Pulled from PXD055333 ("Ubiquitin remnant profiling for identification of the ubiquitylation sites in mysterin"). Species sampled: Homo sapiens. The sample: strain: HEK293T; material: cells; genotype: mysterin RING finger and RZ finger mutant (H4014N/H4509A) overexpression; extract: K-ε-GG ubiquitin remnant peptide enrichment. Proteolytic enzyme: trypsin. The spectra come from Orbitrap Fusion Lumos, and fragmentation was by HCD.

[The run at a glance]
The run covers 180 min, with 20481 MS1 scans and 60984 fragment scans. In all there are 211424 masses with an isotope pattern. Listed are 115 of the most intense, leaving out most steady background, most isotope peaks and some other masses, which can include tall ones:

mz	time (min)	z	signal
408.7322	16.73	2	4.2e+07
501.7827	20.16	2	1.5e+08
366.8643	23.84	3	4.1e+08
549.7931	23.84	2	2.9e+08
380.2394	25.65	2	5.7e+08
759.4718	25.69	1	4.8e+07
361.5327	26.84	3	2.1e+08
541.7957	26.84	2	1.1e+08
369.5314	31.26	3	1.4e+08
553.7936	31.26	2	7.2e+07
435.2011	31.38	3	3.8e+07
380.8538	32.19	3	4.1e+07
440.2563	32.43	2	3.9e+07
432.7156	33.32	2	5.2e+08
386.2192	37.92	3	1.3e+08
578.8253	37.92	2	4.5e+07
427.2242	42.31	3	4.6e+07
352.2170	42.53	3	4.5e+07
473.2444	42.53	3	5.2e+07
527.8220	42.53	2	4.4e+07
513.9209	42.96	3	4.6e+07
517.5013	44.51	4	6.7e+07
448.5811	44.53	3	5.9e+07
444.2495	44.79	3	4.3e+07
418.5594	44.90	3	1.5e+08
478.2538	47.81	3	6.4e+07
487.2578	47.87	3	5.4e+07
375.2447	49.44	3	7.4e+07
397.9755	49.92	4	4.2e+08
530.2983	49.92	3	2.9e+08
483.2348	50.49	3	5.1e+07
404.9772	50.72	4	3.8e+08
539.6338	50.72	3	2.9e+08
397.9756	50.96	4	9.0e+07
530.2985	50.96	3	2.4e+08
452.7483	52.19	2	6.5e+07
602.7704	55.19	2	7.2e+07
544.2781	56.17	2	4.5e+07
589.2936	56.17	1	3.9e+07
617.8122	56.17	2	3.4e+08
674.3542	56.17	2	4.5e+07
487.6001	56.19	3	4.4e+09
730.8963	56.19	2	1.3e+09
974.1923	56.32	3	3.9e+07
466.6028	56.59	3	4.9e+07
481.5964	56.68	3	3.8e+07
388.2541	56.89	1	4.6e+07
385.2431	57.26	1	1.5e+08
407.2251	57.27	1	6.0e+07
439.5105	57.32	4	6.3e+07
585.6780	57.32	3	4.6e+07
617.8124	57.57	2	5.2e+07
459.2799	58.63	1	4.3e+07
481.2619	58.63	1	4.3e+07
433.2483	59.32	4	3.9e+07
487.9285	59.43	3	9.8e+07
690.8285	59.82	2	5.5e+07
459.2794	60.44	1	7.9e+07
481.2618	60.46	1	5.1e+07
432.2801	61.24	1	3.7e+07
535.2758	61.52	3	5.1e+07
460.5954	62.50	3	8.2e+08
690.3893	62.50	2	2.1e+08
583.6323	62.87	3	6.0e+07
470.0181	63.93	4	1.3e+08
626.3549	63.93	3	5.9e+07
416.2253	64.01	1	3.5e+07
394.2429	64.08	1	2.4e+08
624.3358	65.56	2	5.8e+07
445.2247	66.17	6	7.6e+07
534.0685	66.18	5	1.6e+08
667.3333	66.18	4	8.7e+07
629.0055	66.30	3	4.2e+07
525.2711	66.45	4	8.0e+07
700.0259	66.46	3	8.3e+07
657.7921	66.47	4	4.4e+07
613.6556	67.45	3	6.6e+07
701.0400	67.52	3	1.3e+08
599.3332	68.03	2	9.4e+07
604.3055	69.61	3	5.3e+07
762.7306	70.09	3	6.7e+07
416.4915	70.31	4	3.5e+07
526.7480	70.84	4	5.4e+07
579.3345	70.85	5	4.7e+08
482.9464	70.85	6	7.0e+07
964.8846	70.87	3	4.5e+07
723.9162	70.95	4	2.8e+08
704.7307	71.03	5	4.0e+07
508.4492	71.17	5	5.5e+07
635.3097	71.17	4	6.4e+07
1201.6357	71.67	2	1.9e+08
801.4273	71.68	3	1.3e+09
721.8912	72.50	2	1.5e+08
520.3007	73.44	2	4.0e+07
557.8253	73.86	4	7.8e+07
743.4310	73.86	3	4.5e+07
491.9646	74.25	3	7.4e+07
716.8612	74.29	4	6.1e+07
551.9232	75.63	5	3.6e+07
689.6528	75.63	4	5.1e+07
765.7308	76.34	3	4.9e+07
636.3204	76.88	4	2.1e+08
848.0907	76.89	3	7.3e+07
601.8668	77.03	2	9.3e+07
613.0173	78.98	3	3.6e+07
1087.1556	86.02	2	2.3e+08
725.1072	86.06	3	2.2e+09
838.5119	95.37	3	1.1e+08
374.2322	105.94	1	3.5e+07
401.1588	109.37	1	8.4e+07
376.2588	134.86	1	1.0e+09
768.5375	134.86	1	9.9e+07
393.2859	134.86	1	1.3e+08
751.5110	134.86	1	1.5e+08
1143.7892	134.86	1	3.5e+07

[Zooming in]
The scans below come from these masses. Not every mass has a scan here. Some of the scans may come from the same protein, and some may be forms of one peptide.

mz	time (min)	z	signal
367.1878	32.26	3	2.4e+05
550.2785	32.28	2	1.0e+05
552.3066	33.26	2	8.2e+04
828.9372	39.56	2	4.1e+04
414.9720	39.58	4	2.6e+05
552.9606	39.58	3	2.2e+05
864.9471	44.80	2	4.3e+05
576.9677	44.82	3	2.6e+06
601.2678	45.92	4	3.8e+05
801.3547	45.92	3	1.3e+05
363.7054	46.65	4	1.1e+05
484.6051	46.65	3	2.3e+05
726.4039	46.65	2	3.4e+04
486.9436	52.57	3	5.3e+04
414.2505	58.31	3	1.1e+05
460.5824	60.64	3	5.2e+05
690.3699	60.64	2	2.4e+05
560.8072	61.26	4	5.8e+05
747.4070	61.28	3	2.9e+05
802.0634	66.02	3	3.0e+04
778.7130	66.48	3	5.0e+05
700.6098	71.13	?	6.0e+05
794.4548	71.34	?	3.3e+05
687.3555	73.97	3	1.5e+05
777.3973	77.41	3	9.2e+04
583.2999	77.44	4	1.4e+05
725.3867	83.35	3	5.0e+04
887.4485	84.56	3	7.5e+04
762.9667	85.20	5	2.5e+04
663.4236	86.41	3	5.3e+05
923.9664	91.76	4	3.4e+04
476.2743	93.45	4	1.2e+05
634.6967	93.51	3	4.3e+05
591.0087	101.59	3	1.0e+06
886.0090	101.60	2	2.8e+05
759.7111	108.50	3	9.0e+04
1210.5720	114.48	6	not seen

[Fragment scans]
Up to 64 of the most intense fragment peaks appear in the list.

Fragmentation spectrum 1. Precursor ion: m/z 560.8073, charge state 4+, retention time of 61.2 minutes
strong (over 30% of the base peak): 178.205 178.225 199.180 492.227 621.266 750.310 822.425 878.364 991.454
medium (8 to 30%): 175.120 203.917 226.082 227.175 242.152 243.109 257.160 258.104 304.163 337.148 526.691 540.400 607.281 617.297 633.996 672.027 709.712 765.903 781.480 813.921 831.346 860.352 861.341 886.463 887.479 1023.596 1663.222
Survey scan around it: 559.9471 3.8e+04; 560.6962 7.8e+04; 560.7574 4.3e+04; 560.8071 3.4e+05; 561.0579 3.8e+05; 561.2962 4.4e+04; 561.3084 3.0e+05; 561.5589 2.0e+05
Marked peaks:
175.120 → y1
304.163 → y2
492.227 → y4
621.266 → y5
750.310 → y6
878.364 → y7
991.454 → y8
617.297 → y9^2
822.425 → y13^2
886.463 → y14^2
633.996 → y15^3
672.027 → y16^3
709.712 → y17^3
227.175 → b2
860.352 → y7-H2O
861.341 → y7-NH3
813.921 → y13-NH3^2
199.180 → a2
242.152 → internal LQ
243.109 → internal NQ
257.160 → internal QK
Rank 1: LLNQKPLSLK(+114.04)LQEEGMER 98%

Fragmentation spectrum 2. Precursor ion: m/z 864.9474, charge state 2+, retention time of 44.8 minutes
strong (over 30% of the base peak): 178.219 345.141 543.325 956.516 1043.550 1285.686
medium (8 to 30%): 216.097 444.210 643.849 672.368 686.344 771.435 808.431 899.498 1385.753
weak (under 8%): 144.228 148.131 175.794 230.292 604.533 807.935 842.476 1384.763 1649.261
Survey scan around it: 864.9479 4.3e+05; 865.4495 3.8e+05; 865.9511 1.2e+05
Marked peaks:
543.325 → y5
672.368 → y6
771.435 → y7
842.476 → y8
899.498 → y9
956.516 → y10
1043.550 → y11
1285.686 → y12
1384.763 → y13
216.097 → b2
345.141 → b3
444.210 → b4
686.344 → b5
Rank 1: TNEVK(+114.04)SGGAVEPLGTR 99%

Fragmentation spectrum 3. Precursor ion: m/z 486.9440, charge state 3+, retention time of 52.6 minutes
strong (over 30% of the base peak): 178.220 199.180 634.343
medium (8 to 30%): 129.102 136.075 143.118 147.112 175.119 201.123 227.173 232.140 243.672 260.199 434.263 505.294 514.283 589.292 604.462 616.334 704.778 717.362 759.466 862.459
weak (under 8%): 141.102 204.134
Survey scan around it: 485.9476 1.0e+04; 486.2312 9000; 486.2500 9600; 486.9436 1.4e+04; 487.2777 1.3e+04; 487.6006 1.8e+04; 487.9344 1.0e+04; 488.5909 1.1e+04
Marked peaks:
147.112 → y1
260.199 → y2
434.263 → y4
505.294 → y5
634.343 → y6
862.459 → y8
227.173 → b2
129.102 → y1-H2O
616.334 → y6-H2O
199.180 → a2
Rank 1: LLK(+114.04)QDIEASSLK 99%

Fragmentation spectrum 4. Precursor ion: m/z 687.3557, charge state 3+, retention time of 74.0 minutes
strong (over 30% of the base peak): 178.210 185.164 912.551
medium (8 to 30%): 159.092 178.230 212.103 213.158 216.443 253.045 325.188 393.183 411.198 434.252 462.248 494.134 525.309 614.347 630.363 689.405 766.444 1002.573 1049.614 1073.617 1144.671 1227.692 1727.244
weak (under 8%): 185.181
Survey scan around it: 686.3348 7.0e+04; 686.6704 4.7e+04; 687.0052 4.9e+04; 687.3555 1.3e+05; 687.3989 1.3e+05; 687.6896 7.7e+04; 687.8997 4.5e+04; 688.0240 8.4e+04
Marked peaks:
689.405 → y6
1002.573 → y8
1073.617 → y9
1144.671 → y10
213.158 → b2
185.164 → a2
Rank 1: LVEAEMDGAAAAK(+114.04)QVMALK 90%

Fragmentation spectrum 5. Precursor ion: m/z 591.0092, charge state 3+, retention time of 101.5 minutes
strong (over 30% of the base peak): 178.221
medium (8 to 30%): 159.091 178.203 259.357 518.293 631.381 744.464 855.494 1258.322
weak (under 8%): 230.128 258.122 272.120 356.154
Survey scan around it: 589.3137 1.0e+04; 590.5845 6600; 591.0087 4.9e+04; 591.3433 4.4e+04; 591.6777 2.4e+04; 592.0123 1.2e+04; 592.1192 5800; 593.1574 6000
Marked peaks:
518.293 → y3
631.381 → y4
744.464 → y5
258.122 → b2
855.494 → y6-NH3
230.128 → a2
159.091 → imm. W
Rank 1: WALSSLLQQLLK(+114.04)EK 85%

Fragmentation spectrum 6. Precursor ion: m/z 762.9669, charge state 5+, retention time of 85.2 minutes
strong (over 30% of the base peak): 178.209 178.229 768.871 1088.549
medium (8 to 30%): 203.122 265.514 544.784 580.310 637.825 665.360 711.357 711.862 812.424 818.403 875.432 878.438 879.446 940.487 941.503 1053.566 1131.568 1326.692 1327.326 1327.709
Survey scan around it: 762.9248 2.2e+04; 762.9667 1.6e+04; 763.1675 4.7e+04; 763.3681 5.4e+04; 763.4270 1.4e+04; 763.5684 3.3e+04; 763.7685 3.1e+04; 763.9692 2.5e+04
Marked peaks:
878.438 → y7
580.310 → y10^2
637.825 → y11^2
711.357 → y12^2
768.871 → y13^2
818.403 → y14^2
875.432 → y15^2
203.122 → a2
711.862 → y12^2 13C
Rank 1: VMETK(+114.04)PDKAVSIIEC(+57.02)DMNVDFDAPLGYKEPER 50%; or VMETKPDK(+114.04)AVSIIEC(+57.02)DMNVDFDAPLGYKEPER 40%
The doubt is over which residue is modified.

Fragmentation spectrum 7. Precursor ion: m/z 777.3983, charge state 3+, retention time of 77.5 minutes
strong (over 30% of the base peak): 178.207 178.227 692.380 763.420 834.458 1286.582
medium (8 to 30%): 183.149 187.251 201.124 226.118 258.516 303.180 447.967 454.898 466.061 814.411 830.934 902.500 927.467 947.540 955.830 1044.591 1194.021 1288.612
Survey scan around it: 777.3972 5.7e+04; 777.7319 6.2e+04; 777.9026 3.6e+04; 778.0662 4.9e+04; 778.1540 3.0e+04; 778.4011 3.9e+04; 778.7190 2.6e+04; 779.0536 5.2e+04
Marked peaks:
303.180 → y2
692.380 → y4
763.420 → y5
834.458 → y6
947.540 → y7
1044.591 → y8
201.124 → b2
814.411 → b7
1286.582 → b11
Rank 1: TVLEHYALEDDPLAAFK(+114.04)QR 90%

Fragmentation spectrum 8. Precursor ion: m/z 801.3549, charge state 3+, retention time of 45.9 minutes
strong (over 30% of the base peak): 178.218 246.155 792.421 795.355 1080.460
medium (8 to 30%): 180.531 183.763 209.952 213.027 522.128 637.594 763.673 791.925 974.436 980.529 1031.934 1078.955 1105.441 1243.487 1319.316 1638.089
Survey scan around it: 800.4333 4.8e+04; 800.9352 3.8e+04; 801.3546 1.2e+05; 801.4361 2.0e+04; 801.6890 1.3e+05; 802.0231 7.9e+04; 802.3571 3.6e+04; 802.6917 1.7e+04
Marked peaks:
246.155 → y2
1105.441 → y9
1031.934 → y17^2
1080.460 → y18^2
1078.955 → b17^2
795.355 → precursor-H2O^3
Rank 1: K(+114.04)PDAYTEQLHNEEENEDAR 90%

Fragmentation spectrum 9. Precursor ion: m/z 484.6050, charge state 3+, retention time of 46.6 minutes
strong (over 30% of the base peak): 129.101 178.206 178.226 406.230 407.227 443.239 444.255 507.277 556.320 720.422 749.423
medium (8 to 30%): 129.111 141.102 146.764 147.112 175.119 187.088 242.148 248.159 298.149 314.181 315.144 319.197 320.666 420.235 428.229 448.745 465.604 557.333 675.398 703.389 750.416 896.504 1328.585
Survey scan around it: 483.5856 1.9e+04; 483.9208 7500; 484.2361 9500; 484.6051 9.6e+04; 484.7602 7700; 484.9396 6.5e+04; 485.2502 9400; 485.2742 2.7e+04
Marked peaks:
147.112 → y1
248.159 → y2
319.197 → y3
406.230 → y4
507.277 → y5
749.423 → y6
448.745 → y7^2
443.239 → b3
556.320 → b4
703.389 → b5
129.101 → y1-H2O
675.398 → a5
428.229 → internal WQI
Rank 1: KWQIFK(+114.04)TSATK 99%

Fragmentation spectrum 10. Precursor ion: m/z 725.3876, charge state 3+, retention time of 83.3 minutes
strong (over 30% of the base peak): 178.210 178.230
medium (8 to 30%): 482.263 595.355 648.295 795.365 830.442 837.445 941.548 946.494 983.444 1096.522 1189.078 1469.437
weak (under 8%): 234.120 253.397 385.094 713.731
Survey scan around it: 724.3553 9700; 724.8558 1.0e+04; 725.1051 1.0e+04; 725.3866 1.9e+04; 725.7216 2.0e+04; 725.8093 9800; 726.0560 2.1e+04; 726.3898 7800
Marked peaks:
648.295 → y5
795.365 → y6
983.444 → y8
1096.522 → y9
482.263 → b4
Rank 1: (-17.03)-QKELLLQK(+114.04)LSTFEETNR 90%

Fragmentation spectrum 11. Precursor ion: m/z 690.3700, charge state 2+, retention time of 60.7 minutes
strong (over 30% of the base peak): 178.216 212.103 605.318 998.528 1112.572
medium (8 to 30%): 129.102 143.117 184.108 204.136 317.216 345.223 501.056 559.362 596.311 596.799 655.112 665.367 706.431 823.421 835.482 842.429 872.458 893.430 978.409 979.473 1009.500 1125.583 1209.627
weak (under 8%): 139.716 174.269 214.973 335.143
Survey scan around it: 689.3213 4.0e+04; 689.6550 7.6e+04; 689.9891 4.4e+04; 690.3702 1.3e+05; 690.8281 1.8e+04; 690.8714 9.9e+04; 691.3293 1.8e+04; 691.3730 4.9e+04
Marked peaks:
204.136 → y2
317.216 → y3
559.362 → y4
706.431 → y5
835.482 → y6
998.528 → y7
1112.572 → y8
1209.627 → y9
605.318 → y9^2
129.102 → y1-H2O
596.311 → y9-H2O^2
596.799 → y9-NH3^2
143.117 → a2
184.108 → internal PN-CO
212.103 → internal PN
Rank 1: GIPNYEFK(+114.04)LGK 99%

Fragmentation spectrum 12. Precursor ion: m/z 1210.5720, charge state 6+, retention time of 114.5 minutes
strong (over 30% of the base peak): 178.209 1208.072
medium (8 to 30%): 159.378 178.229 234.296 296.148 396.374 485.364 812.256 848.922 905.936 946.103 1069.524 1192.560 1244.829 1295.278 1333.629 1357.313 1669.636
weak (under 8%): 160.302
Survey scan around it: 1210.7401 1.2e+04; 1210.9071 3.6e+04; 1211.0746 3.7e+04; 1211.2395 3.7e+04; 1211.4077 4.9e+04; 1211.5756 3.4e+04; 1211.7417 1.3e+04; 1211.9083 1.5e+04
Marked peaks: no ion series assigned
Rank 1: no confident match

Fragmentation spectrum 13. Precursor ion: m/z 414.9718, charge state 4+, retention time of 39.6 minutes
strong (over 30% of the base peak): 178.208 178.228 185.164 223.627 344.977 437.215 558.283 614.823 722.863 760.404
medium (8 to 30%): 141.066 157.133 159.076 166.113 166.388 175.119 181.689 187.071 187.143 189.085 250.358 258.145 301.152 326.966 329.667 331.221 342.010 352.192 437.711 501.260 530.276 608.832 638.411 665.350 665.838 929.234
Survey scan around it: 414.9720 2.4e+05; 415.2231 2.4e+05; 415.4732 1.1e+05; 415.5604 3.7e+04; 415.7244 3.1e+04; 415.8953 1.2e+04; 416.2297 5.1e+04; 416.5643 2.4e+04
Marked peaks:
175.119 → y1
331.221 → y2
166.113 → y2^2
223.627 → y3^2
329.667 → y5^2
437.215 → y7^2
558.283 → y8^2
614.823 → y9^2
665.350 → y10^2
722.863 → y11^2
185.164 → a2
Rank 1: VIDTIK(+114.04)TNPDDRR 99%

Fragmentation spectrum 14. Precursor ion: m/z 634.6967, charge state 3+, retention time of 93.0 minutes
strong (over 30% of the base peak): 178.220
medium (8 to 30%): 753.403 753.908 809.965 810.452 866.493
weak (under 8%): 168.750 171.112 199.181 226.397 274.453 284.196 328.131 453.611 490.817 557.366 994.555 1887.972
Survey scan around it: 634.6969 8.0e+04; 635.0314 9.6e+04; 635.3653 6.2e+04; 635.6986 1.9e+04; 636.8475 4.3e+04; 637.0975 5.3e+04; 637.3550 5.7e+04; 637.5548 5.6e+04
Marked peaks:
557.366 → y5
994.555 → y8
753.403 → y12^2
866.493 → y14^2
171.112 → b2
284.196 → b3
753.908 → y12^2 13C
Rank 1: GLLINFIHHNWPSLLK 90%

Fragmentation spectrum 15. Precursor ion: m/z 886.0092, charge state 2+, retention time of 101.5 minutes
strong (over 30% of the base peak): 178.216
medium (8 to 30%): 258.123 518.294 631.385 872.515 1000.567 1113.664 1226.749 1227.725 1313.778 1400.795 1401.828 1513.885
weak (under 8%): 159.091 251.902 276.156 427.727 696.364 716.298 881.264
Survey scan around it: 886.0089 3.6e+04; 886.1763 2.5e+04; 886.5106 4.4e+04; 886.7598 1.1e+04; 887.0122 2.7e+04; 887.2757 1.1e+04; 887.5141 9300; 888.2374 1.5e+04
Same neutral mass as scan 5, at another charge and at about the same time. Recurring here: scan 5's b2, y3 and y4.
Marked peaks:
276.156 → y2
518.294 → y3
631.385 → y4
872.515 → y6
1000.567 → y7
1113.664 → y8
1226.749 → y9
1313.778 → y10
1400.795 → y11
1513.885 → y12
258.123 → b2
159.091 → imm. W
Rank 1: WALSSLLQQLLK(+114.04)EK 99%

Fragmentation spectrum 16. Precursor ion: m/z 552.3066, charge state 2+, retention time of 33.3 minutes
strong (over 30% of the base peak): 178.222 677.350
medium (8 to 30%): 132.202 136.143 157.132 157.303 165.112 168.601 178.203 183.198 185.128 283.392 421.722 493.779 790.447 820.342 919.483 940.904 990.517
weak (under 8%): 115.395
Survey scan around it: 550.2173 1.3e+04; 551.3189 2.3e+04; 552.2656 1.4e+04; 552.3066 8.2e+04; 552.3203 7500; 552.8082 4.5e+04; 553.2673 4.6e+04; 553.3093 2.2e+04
Marked peaks:
677.350 → y5
790.447 → y6
919.483 → y7
990.517 → y8
185.128 → b2
157.132 → a2
Rank 1: LAELSK(+114.04)SNK 70%; or LAELSKSNK(+114.04) 25%
The doubt is over which residue is modified.

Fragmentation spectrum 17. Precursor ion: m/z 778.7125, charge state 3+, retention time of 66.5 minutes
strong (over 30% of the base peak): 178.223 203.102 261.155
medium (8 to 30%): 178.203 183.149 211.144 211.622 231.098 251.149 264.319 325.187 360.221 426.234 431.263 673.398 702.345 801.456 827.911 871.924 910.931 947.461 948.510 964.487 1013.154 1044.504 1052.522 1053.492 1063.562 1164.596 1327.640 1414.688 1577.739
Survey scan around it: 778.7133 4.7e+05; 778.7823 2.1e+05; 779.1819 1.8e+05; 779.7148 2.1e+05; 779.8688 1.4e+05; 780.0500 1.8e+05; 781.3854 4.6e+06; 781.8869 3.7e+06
Marked peaks:
261.155 → y2
360.221 → y3
431.263 → y4
673.398 → y5
801.456 → y6
948.510 → y7
1063.562 → y8
1164.596 → y9
1327.640 → y10
1414.688 → y11
1577.739 → y12
947.461 → y15^2
1052.522 → y17^2
231.098 → b2
203.102 → a2
183.149 → internal PI-CO
211.144 → internal PI
325.187 → internal PIN
426.234 → internal PINT
Rank 1: TEPINTTYSYTDFQK(+114.04)AVNK 99%

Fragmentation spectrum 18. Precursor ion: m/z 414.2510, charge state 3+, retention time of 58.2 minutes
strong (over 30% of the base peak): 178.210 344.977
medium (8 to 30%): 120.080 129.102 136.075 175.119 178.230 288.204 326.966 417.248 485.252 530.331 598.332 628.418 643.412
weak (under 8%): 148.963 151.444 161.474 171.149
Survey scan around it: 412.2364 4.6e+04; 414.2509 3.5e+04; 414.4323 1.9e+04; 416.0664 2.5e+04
Marked peaks:
175.119 → y1
288.204 → y2
417.248 → y3
530.331 → y4
643.412 → y5
485.252 → b3
598.332 → b4
Rank 1: K(+114.04)QNLLLELR 99%

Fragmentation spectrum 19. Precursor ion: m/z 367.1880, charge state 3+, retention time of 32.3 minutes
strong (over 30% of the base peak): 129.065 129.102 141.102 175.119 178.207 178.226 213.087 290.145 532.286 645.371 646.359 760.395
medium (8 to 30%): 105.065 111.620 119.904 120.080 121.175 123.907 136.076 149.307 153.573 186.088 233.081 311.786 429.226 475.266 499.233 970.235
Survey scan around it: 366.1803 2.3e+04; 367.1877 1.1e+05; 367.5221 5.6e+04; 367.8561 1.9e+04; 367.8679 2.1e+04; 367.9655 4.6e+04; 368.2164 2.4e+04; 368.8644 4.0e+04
Marked peaks:
175.119 → y1
290.145 → y2
532.286 → y3
645.371 → y4
760.395 → y5
429.226 → y6^2
129.065 → b2
Rank 1: GANPDLK(+114.04)DR 99%

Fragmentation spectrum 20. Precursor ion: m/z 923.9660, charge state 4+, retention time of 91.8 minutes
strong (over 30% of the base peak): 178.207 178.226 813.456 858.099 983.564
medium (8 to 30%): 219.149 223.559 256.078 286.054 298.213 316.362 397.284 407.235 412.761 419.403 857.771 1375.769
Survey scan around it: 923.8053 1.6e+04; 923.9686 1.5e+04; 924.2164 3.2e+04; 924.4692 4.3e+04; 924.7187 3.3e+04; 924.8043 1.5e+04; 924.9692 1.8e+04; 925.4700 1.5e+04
Marked peaks:
813.456 → y6
407.235 → y6^2
983.564 → y8
298.213 → b3
397.284 → b4
Rank 1: AILVVFANKQDMEQAMTSSEMANSLGLPALK(+114.04)DR 60%

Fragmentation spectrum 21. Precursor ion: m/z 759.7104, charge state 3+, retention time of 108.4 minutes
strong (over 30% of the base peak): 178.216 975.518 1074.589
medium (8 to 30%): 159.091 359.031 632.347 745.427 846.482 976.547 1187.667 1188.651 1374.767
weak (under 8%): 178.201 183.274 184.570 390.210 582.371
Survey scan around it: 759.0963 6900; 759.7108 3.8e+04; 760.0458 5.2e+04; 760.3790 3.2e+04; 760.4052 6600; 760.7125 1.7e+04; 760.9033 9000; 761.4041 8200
Marked peaks:
390.210 → y3
632.347 → y4
745.427 → y5
846.482 → y6
975.518 → y7
1074.589 → y8
1187.667 → y9
159.091 → imm. W
Rank 1: GTGLDEAMEWLVETLK(+114.04)SRQ 90%

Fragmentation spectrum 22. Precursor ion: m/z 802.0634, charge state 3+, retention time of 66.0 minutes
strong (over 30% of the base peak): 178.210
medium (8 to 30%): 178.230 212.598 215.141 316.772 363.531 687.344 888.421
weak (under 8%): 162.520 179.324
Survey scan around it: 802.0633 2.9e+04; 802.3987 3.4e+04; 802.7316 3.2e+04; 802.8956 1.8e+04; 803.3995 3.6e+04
Marked peaks:
687.344 → y6
888.421 → y8
215.141 → a2
Rank 1: ELVTK(+114.04)NPFTLGDSSNPGQTER 60%

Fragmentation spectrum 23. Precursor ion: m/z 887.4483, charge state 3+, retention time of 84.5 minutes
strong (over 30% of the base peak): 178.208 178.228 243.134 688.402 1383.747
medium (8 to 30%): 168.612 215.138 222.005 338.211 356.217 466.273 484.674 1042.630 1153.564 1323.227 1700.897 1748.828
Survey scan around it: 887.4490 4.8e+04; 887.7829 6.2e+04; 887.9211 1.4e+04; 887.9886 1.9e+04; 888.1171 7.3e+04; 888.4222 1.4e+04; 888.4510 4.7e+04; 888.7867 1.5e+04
Marked peaks:
688.402 → y5
1042.630 → y9
1383.747 → y12
243.134 → b2
356.217 → b3
338.211 → b3-H2O
215.138 → a2
Rank 1: EIILVDDYSNDPEDGALLGK(+114.04)IEK 55%

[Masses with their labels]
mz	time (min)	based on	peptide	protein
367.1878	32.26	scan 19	GANPDLK(+114.04)DR	CDKN2C
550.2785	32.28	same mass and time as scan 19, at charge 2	GANPDLK(+114.04)DR	CDKN2C
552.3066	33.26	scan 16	LAELSK(+114.04)SNK (site uncertain)	TIMM50
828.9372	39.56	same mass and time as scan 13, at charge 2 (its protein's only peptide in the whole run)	VIDTIK(+114.04)TNPDDRR	TYMS (rests on one peptide)
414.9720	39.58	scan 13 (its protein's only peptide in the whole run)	VIDTIK(+114.04)TNPDDRR	TYMS (rests on one peptide)
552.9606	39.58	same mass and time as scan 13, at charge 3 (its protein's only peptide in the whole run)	VIDTIK(+114.04)TNPDDRR	TYMS (rests on one peptide)
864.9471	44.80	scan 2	TNEVK(+114.04)SGGAVEPLGTR	ZPR1
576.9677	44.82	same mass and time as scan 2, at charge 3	TNEVK(+114.04)SGGAVEPLGTR	ZPR1
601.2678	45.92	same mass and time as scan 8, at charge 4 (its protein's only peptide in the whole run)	K(+114.04)PDAYTEQLHNEEENEDAR	TMEM9 (rests on one peptide)
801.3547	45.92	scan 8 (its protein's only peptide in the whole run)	K(+114.04)PDAYTEQLHNEEENEDAR	TMEM9 (rests on one peptide)
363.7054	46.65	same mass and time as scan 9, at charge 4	KWQIFK(+114.04)TSATK	ARL1
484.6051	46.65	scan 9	KWQIFK(+114.04)TSATK	ARL1
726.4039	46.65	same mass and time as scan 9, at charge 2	KWQIFK(+114.04)TSATK	ARL1
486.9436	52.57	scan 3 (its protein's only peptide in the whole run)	LLK(+114.04)QDIEASSLK	ZUP1 (rests on one peptide)
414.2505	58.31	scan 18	K(+114.04)QNLLLELR	BBS2
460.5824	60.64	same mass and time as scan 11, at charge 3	GIPNYEFK(+114.04)LGK	UFD1
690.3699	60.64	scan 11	GIPNYEFK(+114.04)LGK	UFD1
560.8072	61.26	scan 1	LLNQKPLSLK(+114.04)LQEEGMER	LRSAM1
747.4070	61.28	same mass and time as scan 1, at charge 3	LLNQKPLSLK(+114.04)LQEEGMER	LRSAM1
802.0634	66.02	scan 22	ELVTK(+114.04)NPFTLGDSSNPGQTER (uncertain)	ZPR1, if the peptide is right
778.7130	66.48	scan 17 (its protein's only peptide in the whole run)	TEPINTTYSYTDFQK(+114.04)AVNK	DCAF16 (rests on one peptide)
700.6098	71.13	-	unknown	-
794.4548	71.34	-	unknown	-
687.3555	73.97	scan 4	LVEAEMDGAAAAK(+114.04)QVMALK	ODF2
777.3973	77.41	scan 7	TVLEHYALEDDPLAAFK(+114.04)QR	TIMM50
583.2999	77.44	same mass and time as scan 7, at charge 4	TVLEHYALEDDPLAAFK(+114.04)QR	TIMM50
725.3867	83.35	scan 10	(-17.03)-QKELLLQK(+114.04)LSTFEETNR	ODF2
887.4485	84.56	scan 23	EIILVDDYSNDPEDGALLGK(+114.04)IEK (uncertain)	GALNT2, if the peptide is right
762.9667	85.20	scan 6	VMETK(+114.04)PDKAVSIIEC(+57.02)DMNVDFDAPLGYKEPER (site uncertain)	UFD1
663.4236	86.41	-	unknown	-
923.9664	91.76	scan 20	AILVVFANKQDMEQAMTSSEMANSLGLPALK(+114.04)DR (uncertain)	ARL1, if the peptide is right
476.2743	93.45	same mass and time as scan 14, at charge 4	GLLINFIHHNWPSLLK	TOP2B
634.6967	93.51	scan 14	GLLINFIHHNWPSLLK	TOP2B
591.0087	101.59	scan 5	WALSSLLQQLLK(+114.04)EK	LRSAM1
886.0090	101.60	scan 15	WALSSLLQQLLK(+114.04)EK	LRSAM1
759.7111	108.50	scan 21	GTGLDEAMEWLVETLK(+114.04)SRQ	ARL1
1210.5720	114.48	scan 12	unknown	-

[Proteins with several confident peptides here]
- Scans 1, 5 and 15: 2 peptides of E3 ubiquitin-protein ligase LRSAM1 (LRSAM1, Q6UWE0). These scans cover residues 509-522 and 555-572 of its 723 residues.
- Scans 4 and 10: 2 peptides of Outer dense fiber protein 2 (ODF2, Q5BJF6). These scans cover residues 211-229 and 252-268 of its 829 residues.
- Scans 6 and 11: 2 peptides of Ubiquitin recognition factor in ER-associated degradation protein 1 (UFD1, Q92890). These scans cover residues 171-202 and 257-267 of its 307 residues.
- Scans 7 and 16: 2 peptides of Mitochondrial import inner membrane translocase subunit TIM50 (TIMM50, Q3ZCQ8). These scans cover residues 296-314 and 326-334 of its 353 residues.
- Scans 9 and 21: 2 peptides of ADP-ribosylation factor-like protein 1 (ARL1, P40616). These scans cover residues 152-181 of its 181 residues. Scan 20 may belong here too.